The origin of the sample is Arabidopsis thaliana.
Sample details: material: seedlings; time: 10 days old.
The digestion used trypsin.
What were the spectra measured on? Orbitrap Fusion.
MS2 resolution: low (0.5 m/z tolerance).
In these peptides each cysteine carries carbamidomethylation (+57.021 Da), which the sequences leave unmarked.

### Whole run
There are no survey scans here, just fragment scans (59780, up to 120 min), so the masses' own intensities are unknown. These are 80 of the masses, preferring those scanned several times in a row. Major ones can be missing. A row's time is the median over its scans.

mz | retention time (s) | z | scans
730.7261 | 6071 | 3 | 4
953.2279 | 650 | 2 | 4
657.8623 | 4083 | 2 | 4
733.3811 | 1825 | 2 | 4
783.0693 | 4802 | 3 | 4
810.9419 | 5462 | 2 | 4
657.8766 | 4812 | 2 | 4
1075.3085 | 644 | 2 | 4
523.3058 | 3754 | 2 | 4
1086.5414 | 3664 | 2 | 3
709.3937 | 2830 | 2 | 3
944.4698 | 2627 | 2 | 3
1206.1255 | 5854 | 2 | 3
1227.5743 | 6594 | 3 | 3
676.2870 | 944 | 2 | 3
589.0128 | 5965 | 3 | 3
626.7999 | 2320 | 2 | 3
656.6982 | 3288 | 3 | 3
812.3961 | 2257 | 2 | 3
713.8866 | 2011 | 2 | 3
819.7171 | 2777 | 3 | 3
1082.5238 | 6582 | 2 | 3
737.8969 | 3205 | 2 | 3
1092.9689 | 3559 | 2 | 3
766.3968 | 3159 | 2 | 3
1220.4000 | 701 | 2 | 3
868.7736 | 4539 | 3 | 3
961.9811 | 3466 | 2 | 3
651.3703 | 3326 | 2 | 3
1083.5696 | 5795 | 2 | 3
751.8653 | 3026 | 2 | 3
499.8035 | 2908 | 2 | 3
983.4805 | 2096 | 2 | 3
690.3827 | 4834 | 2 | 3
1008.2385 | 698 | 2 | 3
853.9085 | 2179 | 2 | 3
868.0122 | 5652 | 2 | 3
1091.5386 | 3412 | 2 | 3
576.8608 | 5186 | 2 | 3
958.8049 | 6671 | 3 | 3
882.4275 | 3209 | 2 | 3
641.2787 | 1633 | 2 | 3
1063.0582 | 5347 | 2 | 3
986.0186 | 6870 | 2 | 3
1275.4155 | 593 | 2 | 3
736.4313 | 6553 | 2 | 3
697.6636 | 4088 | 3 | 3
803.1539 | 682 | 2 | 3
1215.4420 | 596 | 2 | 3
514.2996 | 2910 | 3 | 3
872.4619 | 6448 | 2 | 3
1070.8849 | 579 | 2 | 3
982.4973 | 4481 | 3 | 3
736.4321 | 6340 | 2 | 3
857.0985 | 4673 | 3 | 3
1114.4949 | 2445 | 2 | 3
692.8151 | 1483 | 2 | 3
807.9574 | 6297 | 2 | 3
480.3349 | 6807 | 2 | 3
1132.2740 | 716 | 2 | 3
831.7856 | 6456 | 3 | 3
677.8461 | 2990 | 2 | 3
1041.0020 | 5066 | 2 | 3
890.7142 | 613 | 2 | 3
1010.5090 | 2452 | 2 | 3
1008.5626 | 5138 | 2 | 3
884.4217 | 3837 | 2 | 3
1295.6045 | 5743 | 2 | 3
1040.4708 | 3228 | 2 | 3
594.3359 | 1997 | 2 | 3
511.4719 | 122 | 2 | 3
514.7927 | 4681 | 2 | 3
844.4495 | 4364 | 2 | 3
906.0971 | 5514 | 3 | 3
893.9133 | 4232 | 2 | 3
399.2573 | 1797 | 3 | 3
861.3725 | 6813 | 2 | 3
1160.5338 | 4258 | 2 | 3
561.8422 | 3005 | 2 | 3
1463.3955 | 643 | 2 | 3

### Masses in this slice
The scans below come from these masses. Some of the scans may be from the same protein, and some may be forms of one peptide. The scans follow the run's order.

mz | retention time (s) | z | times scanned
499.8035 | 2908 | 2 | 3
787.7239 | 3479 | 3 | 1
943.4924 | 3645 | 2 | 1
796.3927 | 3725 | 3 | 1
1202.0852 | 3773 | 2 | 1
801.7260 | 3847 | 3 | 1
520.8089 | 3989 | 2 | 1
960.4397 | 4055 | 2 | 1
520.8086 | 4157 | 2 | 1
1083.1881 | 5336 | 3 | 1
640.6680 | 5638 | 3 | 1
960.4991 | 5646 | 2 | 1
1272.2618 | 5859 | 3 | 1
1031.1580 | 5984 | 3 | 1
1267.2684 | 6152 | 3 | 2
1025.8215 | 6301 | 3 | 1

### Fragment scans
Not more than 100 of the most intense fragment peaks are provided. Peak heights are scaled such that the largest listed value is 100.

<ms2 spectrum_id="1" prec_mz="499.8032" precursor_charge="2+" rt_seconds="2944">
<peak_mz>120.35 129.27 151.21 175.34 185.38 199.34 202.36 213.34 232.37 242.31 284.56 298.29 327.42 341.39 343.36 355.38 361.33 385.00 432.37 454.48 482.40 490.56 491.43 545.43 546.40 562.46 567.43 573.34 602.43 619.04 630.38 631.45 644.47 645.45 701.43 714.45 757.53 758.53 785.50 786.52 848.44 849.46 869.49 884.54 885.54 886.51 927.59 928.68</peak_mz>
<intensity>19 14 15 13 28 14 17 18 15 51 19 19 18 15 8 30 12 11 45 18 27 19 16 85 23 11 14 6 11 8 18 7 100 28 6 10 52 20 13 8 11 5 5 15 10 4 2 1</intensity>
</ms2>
Interpreted peaks:
- 175.34: y1
- 232.37: y2
- 361.33: y3
- 432.37: y4
- 545.43: y5
- 644.47: y6
- 757.53: y7
- 927.59: y9
- 129.27: b2
- 242.31: b3
- 355.38: b4
- 454.48: b5
- 567.43: b6
- 343.36: y3-H2O
- 327.42: a4
- 546.40: y5 M+1
- 645.45: y6 M+1
- 758.53: y7 M+1
- 928.68: y9 M+1
Plausible peptides:
  AGIIVLAEGR - 99%

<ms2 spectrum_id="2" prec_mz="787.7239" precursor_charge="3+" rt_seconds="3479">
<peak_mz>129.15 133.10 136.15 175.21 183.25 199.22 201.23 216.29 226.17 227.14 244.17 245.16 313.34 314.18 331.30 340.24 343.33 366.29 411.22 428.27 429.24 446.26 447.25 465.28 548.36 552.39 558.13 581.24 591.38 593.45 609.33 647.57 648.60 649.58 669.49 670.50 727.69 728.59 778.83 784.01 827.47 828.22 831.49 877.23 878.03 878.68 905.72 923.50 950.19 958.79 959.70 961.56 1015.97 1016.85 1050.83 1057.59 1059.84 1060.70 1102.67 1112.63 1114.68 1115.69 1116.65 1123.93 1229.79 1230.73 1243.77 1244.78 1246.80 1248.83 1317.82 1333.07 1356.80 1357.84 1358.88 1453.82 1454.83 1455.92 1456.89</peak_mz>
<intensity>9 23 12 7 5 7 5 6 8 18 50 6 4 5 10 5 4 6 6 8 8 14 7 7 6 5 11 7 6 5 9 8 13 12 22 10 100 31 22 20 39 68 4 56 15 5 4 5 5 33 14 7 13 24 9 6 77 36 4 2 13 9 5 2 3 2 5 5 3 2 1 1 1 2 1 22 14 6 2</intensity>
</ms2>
Interpreted peaks:
- 175.21: y1
- 669.49: y5
- 1057.59: y8
- 1114.68: y9
- 558.13: y9^2
- 1243.77: y10
- 1356.80: y11
- 1453.82: y12
- 727.69: y12^2
- 784.01: y13^2
- 827.47: y14^2
- 877.23: y15^2
- 958.79: y16^2
- 1015.97: y17^2
- 1059.84: y18^2
- 1123.93: y19^2
- 244.17: b2
- 331.30: b3
- 446.26: b4
- 609.33: b5
- 1050.83: y18-H2O^2
- 226.17: b2-H2O
- 227.14: b2-NH3
- 314.18: b3-NH3
- 428.27: b4-H2O
- 429.24: b4-NH3
- 591.38: b5-H2O
- 216.29: a2
- 136.15: immonium Y
- 670.50: y5 M+1
- 1115.69: y9 M+1
- 1454.83: y12 M+1
Plausible peptides:
  DQSDYVSIPIEGPYKPPHYR - 99%

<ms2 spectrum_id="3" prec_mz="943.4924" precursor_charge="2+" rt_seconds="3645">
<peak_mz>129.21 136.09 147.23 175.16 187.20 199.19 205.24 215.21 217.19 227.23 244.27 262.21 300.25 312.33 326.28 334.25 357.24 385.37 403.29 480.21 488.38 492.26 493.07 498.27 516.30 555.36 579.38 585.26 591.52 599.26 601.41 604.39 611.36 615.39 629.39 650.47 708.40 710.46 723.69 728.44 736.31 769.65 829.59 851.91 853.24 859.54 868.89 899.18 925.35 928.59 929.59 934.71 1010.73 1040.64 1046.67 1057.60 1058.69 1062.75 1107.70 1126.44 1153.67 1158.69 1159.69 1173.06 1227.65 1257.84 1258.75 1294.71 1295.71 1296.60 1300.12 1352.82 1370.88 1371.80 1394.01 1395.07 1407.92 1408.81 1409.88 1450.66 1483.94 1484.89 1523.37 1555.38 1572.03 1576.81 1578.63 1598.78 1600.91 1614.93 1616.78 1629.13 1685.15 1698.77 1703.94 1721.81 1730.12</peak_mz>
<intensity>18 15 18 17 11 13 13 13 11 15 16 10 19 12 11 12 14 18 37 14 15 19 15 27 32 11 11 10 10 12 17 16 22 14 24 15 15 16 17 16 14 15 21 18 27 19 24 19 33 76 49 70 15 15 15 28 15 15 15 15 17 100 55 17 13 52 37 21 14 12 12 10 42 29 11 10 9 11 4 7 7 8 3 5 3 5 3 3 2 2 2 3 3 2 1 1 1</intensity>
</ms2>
Interpreted peaks:
- 147.23: y1
- 604.39: y6
- 928.59: y9
- 1057.60: y10
- 1158.69: y11
- 1257.84: y12
- 1370.88: y13
- 1483.94: y14
- 217.19: b2
- 403.29: b4
- 516.30: b5
- 629.39: b6
- 728.44: b7
- 829.59: b8
- 1484.89: b14
- 129.21: y1-H2O
- 385.37: y4-NH3
- 1040.64: y10-NH3
- 199.19: b2-H2O
- 498.27: b5-H2O
- 611.36: b6-H2O
- 710.46: b7-H2O
- 488.38: a5
- 601.41: a6
- 1352.82: y13-H2O or b13-NH3
- 934.71: parent-H2O^2
- 929.59: y9 M+1
- 1058.69: y10 M+1
- 1159.69: y11 M+1
- 1258.75: y12 M+1
- 1371.80: y13 M+1
Plausible peptides:
  SEGEILVTEPQVSDGVVK - 99%

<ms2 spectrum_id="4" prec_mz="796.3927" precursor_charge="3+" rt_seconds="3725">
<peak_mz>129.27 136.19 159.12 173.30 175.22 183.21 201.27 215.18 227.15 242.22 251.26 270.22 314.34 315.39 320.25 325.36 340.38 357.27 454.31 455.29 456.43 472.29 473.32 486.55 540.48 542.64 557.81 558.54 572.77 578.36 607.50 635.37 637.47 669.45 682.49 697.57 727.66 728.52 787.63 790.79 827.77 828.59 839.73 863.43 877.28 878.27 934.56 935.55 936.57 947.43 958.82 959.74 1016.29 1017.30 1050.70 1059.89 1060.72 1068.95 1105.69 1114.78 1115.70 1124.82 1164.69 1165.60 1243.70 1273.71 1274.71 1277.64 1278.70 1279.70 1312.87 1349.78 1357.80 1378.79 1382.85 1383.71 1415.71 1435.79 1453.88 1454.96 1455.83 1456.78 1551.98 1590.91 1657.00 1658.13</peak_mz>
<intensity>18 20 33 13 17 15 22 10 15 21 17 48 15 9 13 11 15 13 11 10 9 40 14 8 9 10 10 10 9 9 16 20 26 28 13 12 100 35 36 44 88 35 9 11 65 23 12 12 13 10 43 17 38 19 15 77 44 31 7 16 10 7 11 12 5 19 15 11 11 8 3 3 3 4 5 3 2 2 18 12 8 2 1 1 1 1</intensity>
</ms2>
Compared with scan 2, this peptide measures about 26.01 Da heavier. Shared peaks include scan 2's y10, y12, y12^2, y14^2, y15^2, y16^2, y17^2 and y18^2. Shifted by that mass: scan 2's b2 to 270.22, b3 to 357.27, b4 to 472.29, b5 to 635.37.
Interpreted peaks:
- 175.22: y1
- 669.45: y5
- 1114.78: y9
- 557.81: y9^2
- 1243.70: y10
- 1453.88: y12
- 727.66: y12^2
- 827.77: y14^2
- 877.28: y15^2
- 958.82: y16^2
- 1016.29: y17^2
- 1059.89: y18^2
- 270.22: b2
- 357.27: b3
- 472.29: b4
- 635.37: b5
- 934.56: b8
- 572.77: b10^2
- 1273.71: b11
- 637.47: b11^2
- 1590.91: b14
- 320.25: y2-H2O
- 1435.79: y12-H2O
- 1050.70: y18-H2O^2
- 454.31: b4-H2O
- 242.22: a2
- 790.79: parent-H2O^3
- 136.19: immonium Y
- 473.32: b4 M+1
- 1115.70: y9 M+1
- 1274.71: b11 M+1
- 1454.96: y12 M+1
Plausible peptides:
  (+26)-DQSDYVSIPIEGPYKPPHYR - 70%
  other - 30%

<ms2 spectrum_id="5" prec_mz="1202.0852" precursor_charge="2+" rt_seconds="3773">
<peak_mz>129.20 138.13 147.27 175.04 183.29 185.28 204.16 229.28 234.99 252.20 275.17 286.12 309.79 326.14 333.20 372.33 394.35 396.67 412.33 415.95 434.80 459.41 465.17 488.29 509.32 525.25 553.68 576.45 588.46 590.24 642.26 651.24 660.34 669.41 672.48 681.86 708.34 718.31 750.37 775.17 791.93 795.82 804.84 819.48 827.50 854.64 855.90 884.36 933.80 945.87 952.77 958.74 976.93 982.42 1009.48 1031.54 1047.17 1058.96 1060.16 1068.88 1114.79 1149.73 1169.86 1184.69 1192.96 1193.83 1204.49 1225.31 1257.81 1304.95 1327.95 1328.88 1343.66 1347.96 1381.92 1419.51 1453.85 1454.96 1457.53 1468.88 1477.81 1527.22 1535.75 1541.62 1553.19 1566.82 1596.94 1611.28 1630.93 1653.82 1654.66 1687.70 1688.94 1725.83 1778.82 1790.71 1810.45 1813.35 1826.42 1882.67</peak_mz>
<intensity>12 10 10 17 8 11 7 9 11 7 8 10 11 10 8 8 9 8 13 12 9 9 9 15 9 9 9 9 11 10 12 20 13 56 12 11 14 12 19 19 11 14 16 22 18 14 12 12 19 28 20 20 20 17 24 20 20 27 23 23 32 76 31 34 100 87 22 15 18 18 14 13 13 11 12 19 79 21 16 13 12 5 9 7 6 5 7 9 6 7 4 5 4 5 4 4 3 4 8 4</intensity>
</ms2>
Against scan 2, the neutral mass is about 42.01 Da heavier. The peaks in common include that scan's y1, y5, y12, y14^2 and y16^2. Shifted by that mass: that scan's b2 to 286.12, b4 to 488.29, b5 to 651.24.
Interpreted peaks:
- 175.04: y1
- 669.41: y5
- 1453.85: y12
- 1566.82: y13
- 1653.82: y14
- 827.50: y14^2
- 958.74: y16^2
- 286.12: b2
- 488.29: b4
- 651.24: b5
- 750.37: b6
- 1114.79: y9 or y19-H2O^2
- 1192.96: parent-H2O^2
- 1454.96: y12 M+1
- 1654.66: y14 M+1
Plausible peptides:
  (ac)-DQSDYVSIPIEGPYKPPHYR - 80%
  other - 20%

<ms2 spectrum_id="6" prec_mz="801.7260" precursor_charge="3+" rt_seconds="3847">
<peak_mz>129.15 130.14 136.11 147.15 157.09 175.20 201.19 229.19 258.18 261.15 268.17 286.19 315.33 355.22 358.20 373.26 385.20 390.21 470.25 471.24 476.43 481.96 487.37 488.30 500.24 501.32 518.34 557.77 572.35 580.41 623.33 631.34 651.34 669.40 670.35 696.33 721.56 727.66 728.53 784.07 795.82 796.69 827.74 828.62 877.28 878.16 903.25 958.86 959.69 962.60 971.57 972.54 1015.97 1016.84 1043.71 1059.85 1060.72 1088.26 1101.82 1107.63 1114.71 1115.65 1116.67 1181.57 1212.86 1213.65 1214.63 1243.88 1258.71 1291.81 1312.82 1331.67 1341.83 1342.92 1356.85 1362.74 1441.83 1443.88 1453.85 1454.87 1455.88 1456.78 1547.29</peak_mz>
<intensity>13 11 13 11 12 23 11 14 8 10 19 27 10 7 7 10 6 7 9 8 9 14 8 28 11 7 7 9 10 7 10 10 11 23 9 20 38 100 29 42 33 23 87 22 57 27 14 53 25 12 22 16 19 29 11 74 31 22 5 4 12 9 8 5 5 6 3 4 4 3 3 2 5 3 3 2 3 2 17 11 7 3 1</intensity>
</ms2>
Compared with scan 2, this peptide measures about 42.01 Da heavier. Shared peaks include scan 2's y12, y12^2, y13^2, y14^2, y15^2, y16^2, y17^2 and y18^2. Moved by the same mass: that scan's b2 to 286.19, b3 to 373.26, b4 to 488.30, b5 to 651.34.
Interpreted peaks:
- 175.20: y1
- 572.35: y4
- 669.40: y5
- 1114.71: y9
- 557.77: y9^2
- 1243.88: y10
- 1356.85: y11
- 1453.85: y12
- 727.66: y12^2
- 784.07: y13^2
- 827.74: y14^2
- 877.28: y15^2
- 958.86: y16^2
- 1015.97: y17^2
- 1059.85: y18^2
- 286.19: b2
- 373.26: b3
- 488.30: b4
- 651.34: b5
- 1443.88: b13
- 157.09: y1-H2O
- 268.17: b2-H2O
- 355.22: b3-H2O
- 470.25: b4-H2O
- 258.18: a2
- 623.33: a5
- 795.82: parent-H2O^3
- 136.11: immonium Y
- 670.35: y5 M+1
- 1115.65: y9 M+1
- 1454.87: y12 M+1
Plausible peptides:
  (ac)-DQSDYVSIPIEGPYKPPHYR - 55%
  other - 45%

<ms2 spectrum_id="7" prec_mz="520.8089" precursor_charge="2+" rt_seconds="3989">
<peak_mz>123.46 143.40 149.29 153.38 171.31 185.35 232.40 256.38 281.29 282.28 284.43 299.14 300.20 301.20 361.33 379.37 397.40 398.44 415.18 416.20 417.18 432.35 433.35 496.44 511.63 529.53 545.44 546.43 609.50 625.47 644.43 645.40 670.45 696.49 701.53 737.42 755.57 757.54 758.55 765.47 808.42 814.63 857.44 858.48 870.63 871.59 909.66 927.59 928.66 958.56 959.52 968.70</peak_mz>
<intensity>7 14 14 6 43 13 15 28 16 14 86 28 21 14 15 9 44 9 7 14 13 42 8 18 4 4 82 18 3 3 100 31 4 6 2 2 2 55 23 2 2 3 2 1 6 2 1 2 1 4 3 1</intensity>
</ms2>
Compared with scan 1, this peptide measures about 42.01 Da heavier. The peaks in common include scan 1's y2, y3, y4, y5, y6 and y7. Shifted by that mass: that scan's b2 to 171.31, b3 to 284.43, b4 to 397.40, b5 to 496.44, b6 to 609.50.
Interpreted peaks:
- 232.40: y2
- 361.33: y3
- 432.35: y4
- 545.44: y5
- 644.43: y6
- 757.54: y7
- 870.63: y8
- 171.31: b2
- 284.43: b3
- 397.40: b4
- 496.44: b5
- 609.50: b6
- 909.66: y9-H2O
- 153.38: b2-H2O
- 379.37: b4-H2O
- 256.38: a3
- 398.44: b4 M+1
- 433.35: y4 M+1
- 546.43: y5 M+1
- 645.40: y6 M+1
- 758.55: y7 M+1
- 871.59: y8 M+1
Plausible peptides:
  (ac)-AGIIVLAEGR - 90%

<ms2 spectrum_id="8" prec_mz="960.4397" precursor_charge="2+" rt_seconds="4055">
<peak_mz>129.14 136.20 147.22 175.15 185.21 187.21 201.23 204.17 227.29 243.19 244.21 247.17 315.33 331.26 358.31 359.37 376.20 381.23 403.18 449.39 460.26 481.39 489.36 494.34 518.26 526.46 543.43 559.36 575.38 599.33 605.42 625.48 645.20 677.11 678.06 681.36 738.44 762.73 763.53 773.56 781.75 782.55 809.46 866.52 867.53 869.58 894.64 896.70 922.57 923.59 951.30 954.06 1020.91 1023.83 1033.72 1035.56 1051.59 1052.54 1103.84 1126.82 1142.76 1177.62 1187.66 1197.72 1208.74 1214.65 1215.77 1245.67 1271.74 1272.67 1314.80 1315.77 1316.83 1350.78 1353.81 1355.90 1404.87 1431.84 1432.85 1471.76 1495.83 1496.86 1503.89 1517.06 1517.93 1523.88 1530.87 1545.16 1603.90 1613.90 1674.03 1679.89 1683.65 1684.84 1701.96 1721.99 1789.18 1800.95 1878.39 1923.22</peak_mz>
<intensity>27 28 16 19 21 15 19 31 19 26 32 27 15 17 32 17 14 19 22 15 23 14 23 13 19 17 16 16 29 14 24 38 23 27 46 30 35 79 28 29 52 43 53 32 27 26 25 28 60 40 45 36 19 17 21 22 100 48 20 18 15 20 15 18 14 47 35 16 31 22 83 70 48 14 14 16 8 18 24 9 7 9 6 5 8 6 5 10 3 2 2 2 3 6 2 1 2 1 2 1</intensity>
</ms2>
Interpreted peaks:
- 247.17: y2
- 376.20: y3
- 489.36: y4
- 869.58: y7
- 481.39: b4
- 681.36: b6
- 809.46: b7
- 922.57: b8
- 1051.59: b9
- 526.46: b9^2
- 1214.65: b10
- 1271.74: b11
- 1431.84: b12
- 187.21: a2
- 951.30: parent-H2O^2
- 136.20: immonium Y
- 923.59: b8 M+1
- 1052.54: b9 M+1
- 1215.77: b10 M+1
- 1272.67: b11 M+1
Plausible peptides:
  LTHEEAQLEYGCLEDI - 99%

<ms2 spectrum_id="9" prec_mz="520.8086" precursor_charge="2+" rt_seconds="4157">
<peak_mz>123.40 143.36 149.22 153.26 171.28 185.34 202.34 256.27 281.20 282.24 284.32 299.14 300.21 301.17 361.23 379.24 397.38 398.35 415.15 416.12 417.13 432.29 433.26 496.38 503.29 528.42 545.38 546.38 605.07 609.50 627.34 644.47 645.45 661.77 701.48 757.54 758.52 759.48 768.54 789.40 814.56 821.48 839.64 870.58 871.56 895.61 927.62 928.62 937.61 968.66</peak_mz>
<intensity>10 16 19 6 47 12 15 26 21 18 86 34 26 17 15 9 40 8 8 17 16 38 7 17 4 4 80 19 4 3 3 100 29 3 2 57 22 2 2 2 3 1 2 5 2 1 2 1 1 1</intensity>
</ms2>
The same precursor as scan 7, but 3 min later. The peaks in common include scan 7's b5, b6, y3, y4, y5, y6, y7 and y8.
Interpreted peaks:
- 361.23: y3
- 432.29: y4
- 545.38: y5
- 644.47: y6
- 757.54: y7
- 870.58: y8
- 171.28: b2
- 284.32: b3
- 397.38: b4
- 496.38: b5
- 609.50: b6
- 415.15: y4-NH3
- 528.42: y5-NH3
- 627.34: y6-NH3
- 153.26: b2-H2O
- 256.27: a3
- 379.24: b4-H2O or y7^2
- 398.35: b4 M+1
- 433.26: y4 M+1
- 546.38: y5 M+1
- 645.45: y6 M+1
- 758.52: y7 M+1
- 871.56: y8 M+1
Plausible peptides:
  (ac)-AGIIVLAEGR - 90%

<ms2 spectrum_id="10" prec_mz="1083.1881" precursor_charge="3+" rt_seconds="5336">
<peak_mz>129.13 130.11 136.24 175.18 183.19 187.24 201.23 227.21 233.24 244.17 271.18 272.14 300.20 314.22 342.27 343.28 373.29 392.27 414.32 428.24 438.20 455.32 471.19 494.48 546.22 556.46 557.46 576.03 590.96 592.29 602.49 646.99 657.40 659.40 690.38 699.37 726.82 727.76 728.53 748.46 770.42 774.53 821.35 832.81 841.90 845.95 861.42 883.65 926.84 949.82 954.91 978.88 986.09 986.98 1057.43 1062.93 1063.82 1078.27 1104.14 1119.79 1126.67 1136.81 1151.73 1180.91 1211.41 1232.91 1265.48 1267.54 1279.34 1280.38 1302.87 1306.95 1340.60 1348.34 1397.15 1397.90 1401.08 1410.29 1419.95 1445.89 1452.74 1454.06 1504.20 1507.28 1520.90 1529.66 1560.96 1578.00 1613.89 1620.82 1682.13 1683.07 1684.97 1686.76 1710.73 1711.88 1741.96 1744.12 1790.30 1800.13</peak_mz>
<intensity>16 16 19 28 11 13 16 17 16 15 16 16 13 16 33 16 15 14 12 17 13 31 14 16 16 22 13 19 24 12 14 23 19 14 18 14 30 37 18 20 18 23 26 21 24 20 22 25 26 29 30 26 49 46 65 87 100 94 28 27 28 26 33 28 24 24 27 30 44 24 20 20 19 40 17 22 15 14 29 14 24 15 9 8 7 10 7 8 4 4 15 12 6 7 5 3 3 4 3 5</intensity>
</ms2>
Interpreted peaks:
- 175.18: y1
- 556.46: y5
- 949.82: y8
- 1062.93: y9
- 1119.79: y10
- 1232.91: y11
- 1057.43: y18^2
- 1397.15: y24^2
- 1454.06: y25^2
- 271.18: b2
- 342.27: b3
- 455.32: b4
- 821.35: b14^2
- 1265.48: b22^2
- 129.13: a1
- 314.22: a3
- 699.37: b12^2 or y18-H2O^3
- 136.24: immonium Y
Plausible peptides:
  (ac)-NNAIVCNIGHFDNEIDM(ox)LGLETYPGVKR - 75%
  other - 25%

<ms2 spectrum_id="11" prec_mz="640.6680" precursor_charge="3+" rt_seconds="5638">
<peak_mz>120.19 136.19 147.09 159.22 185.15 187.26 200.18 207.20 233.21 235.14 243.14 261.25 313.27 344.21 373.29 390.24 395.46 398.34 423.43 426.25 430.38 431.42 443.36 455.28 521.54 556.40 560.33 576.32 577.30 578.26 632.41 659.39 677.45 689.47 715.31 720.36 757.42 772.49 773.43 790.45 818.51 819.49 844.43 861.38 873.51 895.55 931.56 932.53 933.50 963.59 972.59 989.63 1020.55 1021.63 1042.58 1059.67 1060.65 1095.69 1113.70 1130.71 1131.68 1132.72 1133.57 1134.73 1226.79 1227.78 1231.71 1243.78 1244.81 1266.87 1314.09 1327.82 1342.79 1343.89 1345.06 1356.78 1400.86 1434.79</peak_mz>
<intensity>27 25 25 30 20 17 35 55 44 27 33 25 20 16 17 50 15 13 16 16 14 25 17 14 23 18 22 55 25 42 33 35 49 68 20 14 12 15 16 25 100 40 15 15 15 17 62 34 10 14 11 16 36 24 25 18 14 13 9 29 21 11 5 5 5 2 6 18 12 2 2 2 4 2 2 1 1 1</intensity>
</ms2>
Interpreted peaks:
- 147.09: y1
- 390.24: y3
- 576.32: y4
- 689.47: y5
- 818.51: y6
- 931.56: y7
- 1059.67: y8
- 1130.71: y9
- 1243.78: y10
- 1342.79: y11
- 235.14: b2
- 578.26: b5
- 677.45: b6
- 790.45: b7
- 861.38: b8
- 431.42: b8^2
- 989.63: b9
- 1231.71: b11
- 373.29: y3-NH3
- 1042.58: y8-NH3
- 521.54: y8-H2O^2
- 1226.79: y10-NH3
- 560.33: b5-H2O
- 659.39: b6-H2O
- 772.49: b7-H2O
- 773.43: b7-NH3
- 844.43: b8-NH3
- 207.20: a2
- 120.19: immonium F
- 159.22: immonium W
- 577.30: y4 M+1
- 819.49: y6 M+1
- 932.53: y7 M+1
- 1060.65: y8 M+1
- 1131.68: y9 M+1
- 1227.78: y10-NH3 M+1
- 1244.81: y10 M+1
- 1343.89: y11 M+1
Plausible peptides:
  SFTNQVIAQLELWNEK - 99%

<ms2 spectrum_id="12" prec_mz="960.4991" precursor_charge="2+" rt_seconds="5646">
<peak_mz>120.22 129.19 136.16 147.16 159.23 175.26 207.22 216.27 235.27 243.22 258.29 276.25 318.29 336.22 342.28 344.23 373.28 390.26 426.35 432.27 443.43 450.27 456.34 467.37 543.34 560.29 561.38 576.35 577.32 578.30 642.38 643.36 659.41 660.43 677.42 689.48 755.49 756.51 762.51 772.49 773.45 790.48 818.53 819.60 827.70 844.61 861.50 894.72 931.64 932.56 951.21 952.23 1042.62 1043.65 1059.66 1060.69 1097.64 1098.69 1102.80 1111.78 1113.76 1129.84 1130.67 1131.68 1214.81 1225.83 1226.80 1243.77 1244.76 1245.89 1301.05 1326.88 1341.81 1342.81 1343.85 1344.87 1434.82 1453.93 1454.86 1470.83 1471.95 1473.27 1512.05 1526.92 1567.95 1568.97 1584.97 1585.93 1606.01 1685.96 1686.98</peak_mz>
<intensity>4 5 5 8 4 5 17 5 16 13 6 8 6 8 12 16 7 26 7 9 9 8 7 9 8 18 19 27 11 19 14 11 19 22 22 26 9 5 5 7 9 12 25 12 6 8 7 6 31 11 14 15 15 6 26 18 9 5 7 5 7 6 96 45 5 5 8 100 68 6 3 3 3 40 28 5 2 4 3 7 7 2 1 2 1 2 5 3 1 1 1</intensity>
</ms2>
Same neutral mass as scan 11, at another charge and at about the same time. Shared peaks include that scan's y4, y5, y6, y7, y8, y9, y10 and y11.
Interpreted peaks:
- 147.16: y1
- 276.25: y2
- 390.26: y3
- 576.35: y4
- 689.48: y5
- 818.53: y6
- 931.64: y7
- 1059.66: y8
- 1130.67: y9
- 1243.77: y10
- 1342.81: y11
- 1470.83: y12
- 1584.97: y13
- 1685.96: y14
- 235.27: b2
- 336.22: b3
- 450.27: b4
- 578.30: b5
- 677.42: b6
- 790.48: b7
- 861.50: b8
- 1102.80: b10
- 129.19: y1-H2O
- 258.29: y2-H2O
- 373.28: y3-NH3
- 1042.62: y8-NH3
- 1113.76: y9-NH3
- 1225.83: y10-H2O
- 1226.80: y10-NH3
- 1453.93: y12-NH3
- 1567.95: y13-NH3
- 318.29: b3-H2O
- 432.27: b4-H2O
- 560.29: b5-H2O
- 561.38: b5-NH3
- 659.41: b6-H2O
- 660.43: b6-NH3
- 772.49: b7-H2O
- 773.45: b7-NH3
- 844.61: b8-NH3
- 1214.81: b11-NH3
- 1326.88: b12-H2O
- 207.22: a2
- 762.51: a7
- 120.22: immonium F
- 159.23: immonium W
- 577.32: y4 M+1
- 819.60: y6 M+1
- 932.56: y7 M+1
- 1043.65: y8-NH3 M+1
- 1060.69: y8 M+1
- 1131.68: y9 M+1
- 1244.76: y10 M+1
- 1343.85: y11 M+1
- 1454.86: y12-NH3 M+1
- 1471.95: y12 M+1
- 1585.93: y13 M+1
- 1686.98: y14 M+1
Plausible peptides:
  SFTNQVIAQLELWNEK - 99%

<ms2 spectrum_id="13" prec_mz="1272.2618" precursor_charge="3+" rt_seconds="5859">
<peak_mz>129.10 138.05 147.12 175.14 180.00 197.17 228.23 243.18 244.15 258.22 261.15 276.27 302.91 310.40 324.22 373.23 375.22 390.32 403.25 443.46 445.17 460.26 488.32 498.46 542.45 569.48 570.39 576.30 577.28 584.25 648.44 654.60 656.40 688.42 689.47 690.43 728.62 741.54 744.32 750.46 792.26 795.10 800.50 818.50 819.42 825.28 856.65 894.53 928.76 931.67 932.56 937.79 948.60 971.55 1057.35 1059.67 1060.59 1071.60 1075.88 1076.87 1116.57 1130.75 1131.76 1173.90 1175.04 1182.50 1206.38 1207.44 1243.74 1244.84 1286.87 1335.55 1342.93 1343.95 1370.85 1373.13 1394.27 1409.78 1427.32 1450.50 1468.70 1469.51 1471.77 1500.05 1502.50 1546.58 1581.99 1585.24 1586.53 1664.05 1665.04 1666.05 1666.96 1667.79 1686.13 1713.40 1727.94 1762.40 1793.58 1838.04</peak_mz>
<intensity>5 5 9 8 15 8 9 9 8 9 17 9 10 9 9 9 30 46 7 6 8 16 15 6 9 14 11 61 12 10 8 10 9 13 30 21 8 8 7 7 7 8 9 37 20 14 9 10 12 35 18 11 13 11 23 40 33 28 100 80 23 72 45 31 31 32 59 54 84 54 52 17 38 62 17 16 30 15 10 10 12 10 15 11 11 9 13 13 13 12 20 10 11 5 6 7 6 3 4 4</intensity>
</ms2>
Relative to scan 12, the neutral mass is about 1894.78 Da heavier. Shared peaks include scan 12's y5, y6, y7, y8, y9, y10, y11 and y14.
Interpreted peaks:
- 147.12: y1
- 276.27: y2
- 390.32: y3
- 576.30: y4
- 689.47: y5
- 818.50: y6
- 931.67: y7
- 1059.67: y8
- 1130.75: y9
- 1243.74: y10
- 1342.93: y11
- 1686.13: y14
- 1373.13: y23^2
- 261.15: b2
- 375.22: b3
- 488.32: b4
- 1071.60: b10
- 948.60: b17^2
- 1286.87: b23^2
- 1713.40: b30^2
- 258.22: y2-H2O
- 373.23: y3-NH3
- 800.50: y6-H2O
- 243.18: b2-H2O
- 688.42: b6-NH3
- 577.28: y4 M+1
- 819.42: y6 M+1
- 932.56: y7 M+1
- 1060.59: y8 M+1
- 1131.76: y9 M+1
- 1244.84: y10 M+1
Plausible peptides:
  LM(ox)NLGCATGHPSFVM(ox)SCSFTNQVIAQLELWNEK - 99%

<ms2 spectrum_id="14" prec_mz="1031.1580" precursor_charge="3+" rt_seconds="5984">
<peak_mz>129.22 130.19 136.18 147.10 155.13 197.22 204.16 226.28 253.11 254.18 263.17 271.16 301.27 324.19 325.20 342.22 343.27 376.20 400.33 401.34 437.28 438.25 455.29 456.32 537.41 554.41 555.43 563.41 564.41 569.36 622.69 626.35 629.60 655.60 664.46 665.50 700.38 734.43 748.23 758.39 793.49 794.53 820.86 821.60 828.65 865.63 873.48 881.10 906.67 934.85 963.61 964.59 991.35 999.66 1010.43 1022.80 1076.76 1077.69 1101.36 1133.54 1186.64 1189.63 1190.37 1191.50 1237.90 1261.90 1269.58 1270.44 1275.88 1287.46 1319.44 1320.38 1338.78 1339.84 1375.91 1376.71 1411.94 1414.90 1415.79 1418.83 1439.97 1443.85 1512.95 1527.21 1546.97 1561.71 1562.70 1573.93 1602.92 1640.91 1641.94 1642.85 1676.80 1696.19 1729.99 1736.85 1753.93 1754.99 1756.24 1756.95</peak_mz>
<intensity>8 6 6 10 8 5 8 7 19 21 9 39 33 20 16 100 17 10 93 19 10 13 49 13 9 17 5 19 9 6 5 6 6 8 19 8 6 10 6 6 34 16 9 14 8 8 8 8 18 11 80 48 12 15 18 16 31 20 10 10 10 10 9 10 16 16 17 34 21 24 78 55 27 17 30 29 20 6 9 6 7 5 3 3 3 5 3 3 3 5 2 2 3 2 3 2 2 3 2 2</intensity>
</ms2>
Interpreted peaks:
- 147.10: y1
- 400.33: y4
- 563.41: y5
- 664.46: y6
- 793.49: y7
- 906.67: y8
- 963.61: y9
- 1076.76: y10
- 1338.78: y12
- 1189.63: y21^2
- 1269.58: y22^2
- 1319.44: y23^2
- 1375.91: y24^2
- 271.16: b2
- 342.22: b3
- 455.29: b4
- 554.41: b5
- 1640.91: b14
- 820.86: b14^2
- 1753.93: b15
- 934.85: b16^2
- 253.11: b2-H2O
- 254.18: b2-NH3
- 324.19: b3-H2O
- 437.28: b4-H2O
- 438.25: b4-NH3
- 537.41: b5-NH3
- 1736.85: b15-NH3
- 999.66: b17-H2O^2
- 1414.90: b25-H2O^2
- 136.18: immonium Y
- 401.34: y4 M+1
- 456.32: b4 M+1
- 555.43: b5 M+1
- 564.41: y5 M+1
- 665.50: y6 M+1
- 794.53: y7 M+1
- 964.59: y9 M+1
- 1077.69: y10 M+1
- 1339.84: y12 M+1
- 1641.94: b14 M+1
Plausible peptides:
  (ac)-NNAIVCNIGHFDNEIDM(ox)LGLETYPGVK - 70%
  other - 30%

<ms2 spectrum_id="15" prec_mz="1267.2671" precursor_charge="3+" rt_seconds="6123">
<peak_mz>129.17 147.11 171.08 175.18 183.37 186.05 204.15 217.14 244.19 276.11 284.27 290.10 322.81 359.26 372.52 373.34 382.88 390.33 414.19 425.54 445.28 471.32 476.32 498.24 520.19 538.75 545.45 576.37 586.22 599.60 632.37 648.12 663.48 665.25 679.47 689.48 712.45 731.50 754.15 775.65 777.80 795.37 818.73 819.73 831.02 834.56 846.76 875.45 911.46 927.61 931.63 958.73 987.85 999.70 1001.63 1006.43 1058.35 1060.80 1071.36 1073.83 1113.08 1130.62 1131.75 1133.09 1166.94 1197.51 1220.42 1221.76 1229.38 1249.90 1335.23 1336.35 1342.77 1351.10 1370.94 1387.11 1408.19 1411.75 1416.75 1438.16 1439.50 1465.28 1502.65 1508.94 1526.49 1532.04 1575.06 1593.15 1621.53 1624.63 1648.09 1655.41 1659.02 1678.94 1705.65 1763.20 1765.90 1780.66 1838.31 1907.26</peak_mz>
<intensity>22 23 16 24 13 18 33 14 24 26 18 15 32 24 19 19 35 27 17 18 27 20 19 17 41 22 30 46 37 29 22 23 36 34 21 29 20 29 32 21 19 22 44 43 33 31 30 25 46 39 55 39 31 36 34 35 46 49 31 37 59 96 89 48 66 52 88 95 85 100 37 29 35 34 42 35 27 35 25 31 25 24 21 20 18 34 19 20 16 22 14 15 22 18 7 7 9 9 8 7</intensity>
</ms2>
Interpreted peaks:
- 147.11: y1
- 276.11: y2
- 390.33: y3
- 576.37: y4
- 689.48: y5
- 818.73: y6
- 931.63: y7
- 1130.62: y9
- 1342.77: y11
- 545.45: b5
- 1335.23: b24^2
- 1370.94: b25^2
- 1705.65: b30^2
- 129.17: y1-H2O
- 471.32: b4-NH3
- 1229.38: b22^2 or y32^3
Plausible peptides:
  LM(ox)NLGCATGHPSFVMSCSFTNQVIAQLELWNEK isolated at M+1 - 40%
  LMNLGCATGHPSFVM(ox)SCSFTNQVIAQLELWNEK isolated at M+1 - 40%
  LMNLGCATGH(ox)PSFVMSCSFTNQVIAQLELWNEK isolated at M+1 - 10%
  other - 10%
Too few site-determining ions to place the modification firmly.

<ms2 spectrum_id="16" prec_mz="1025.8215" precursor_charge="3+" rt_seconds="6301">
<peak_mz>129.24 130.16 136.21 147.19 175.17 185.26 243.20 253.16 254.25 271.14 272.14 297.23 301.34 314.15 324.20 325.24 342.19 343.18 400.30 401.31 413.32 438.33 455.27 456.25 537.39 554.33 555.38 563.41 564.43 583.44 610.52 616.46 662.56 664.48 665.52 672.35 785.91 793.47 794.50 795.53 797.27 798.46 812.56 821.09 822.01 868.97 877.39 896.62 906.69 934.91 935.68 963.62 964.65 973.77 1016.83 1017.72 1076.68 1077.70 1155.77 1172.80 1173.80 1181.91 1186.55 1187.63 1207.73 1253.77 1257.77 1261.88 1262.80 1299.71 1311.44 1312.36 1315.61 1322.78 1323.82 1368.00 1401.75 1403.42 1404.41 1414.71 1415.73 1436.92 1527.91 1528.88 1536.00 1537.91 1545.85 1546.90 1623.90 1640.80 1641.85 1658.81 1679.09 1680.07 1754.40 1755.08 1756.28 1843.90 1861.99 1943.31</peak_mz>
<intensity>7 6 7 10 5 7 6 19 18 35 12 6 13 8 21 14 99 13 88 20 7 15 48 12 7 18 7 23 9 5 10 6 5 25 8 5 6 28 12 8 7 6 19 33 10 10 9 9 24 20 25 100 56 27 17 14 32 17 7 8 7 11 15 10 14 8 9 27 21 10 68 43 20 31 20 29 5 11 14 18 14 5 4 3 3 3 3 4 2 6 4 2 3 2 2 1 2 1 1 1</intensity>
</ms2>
Interpreted peaks:
- 147.19: y1
- 400.30: y4
- 563.41: y5
- 664.48: y6
- 793.47: y7
- 906.69: y8
- 963.62: y9
- 1076.68: y10
- 1207.73: y11
- 1322.78: y12
- 1679.09: y15
- 1181.91: y21^2
- 1261.88: y22^2
- 1311.44: y23^2
- 1368.00: y24^2
- 1403.42: y25^2
- 271.14: b2
- 342.19: b3
- 455.27: b4
- 554.33: b5
- 1640.80: b14
- 821.09: b14^2
- 877.39: b15^2
- 934.91: b16^2
- 1546.90: y14-H2O
- 1172.80: y21-H2O^2
- 253.16: b2-H2O
- 324.20: b3-H2O
- 438.33: b4-NH3
- 537.39: b5-NH3
- 243.20: a2
- 314.15: a3
- 136.21: immonium Y
- 401.31: y4 M+1
- 456.25: b4 M+1
- 555.38: b5 M+1
- 564.43: y5 M+1
- 665.52: y6 M+1
- 794.50: y7 M+1
- 964.65: y9 M+1
- 1077.70: y10 M+1
- 1323.82: y12 M+1
- 1641.85: b14 M+1
- 1680.07: y15 M+1
Plausible peptides:
  (ac)-NNAIVCNIGHFDNEIDMLGLETYPGVK - 75%
  other - 25%

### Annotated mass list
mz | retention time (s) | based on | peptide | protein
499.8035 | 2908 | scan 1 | AGIIVLAEGR | SAHH1
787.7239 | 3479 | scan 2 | DQSDYVSIPIEGPYKPPHYR | SAHH1
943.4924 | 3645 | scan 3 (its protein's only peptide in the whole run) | SEGEILVTEPQVSDGVVK | VAD1 (rests on one peptide)
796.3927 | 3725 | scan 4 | (+26)-DQSDYVSIPIEGPYKPPHYR (uncertain) | SAHH1, if the peptide is right
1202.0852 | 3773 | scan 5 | (ac)-DQSDYVSIPIEGPYKPPHYR (uncertain) | SAHH1, if the peptide is right
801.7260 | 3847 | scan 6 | (ac)-DQSDYVSIPIEGPYKPPHYR (uncertain) | SAHH1, if the peptide is right
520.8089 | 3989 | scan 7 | (ac)-AGIIVLAEGR | SAHH1
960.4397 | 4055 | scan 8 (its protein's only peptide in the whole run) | LTHEEAQLEYGCLEDI | hypothetical protein (A0A178VC09) (rests on one peptide)
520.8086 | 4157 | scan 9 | (ac)-AGIIVLAEGR | SAHH1
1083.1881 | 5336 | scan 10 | (ac)-NNAIVCNIGHFDNEIDM(ox)LGLETYPGVKR (uncertain) | SAHH1 (or a close relative), if the peptide is right
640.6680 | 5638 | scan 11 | SFTNQVIAQLELWNEK | SAHH1 (or a close relative)
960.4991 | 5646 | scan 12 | SFTNQVIAQLELWNEK | SAHH1 (or a close relative)
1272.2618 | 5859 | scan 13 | LM(ox)NLGCATGHPSFVM(ox)SCSFTNQVIAQLELWNEK | SAHH1 (or a close relative)
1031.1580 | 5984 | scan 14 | (ac)-NNAIVCNIGHFDNEIDM(ox)LGLETYPGVK (uncertain) | SAHH1 (or a close relative), if the peptide is right
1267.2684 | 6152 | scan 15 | LM(ox)NLGCATGHPSFVMSCSFTNQVIAQLELWNEK isolated at M+1 (site uncertain) | SAHH1 (or a close relative)
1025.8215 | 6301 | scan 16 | (ac)-NNAIVCNIGHFDNEIDMLGLETYPGVK (uncertain) | SAHH1 (or a close relative), if the peptide is right

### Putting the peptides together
- Scans 1, 2, 7, 9, 11, 12, 13 and 15: 4 peptides of Adenosylhomocysteinase 1 (SAHH1, O23255). These scans cover residues 385-427 and 465-484 of its 485 residues. 2 of the peptides could also come from a close relative. Scans 4, 5, 6, 10, 14 and 16 may belong here too.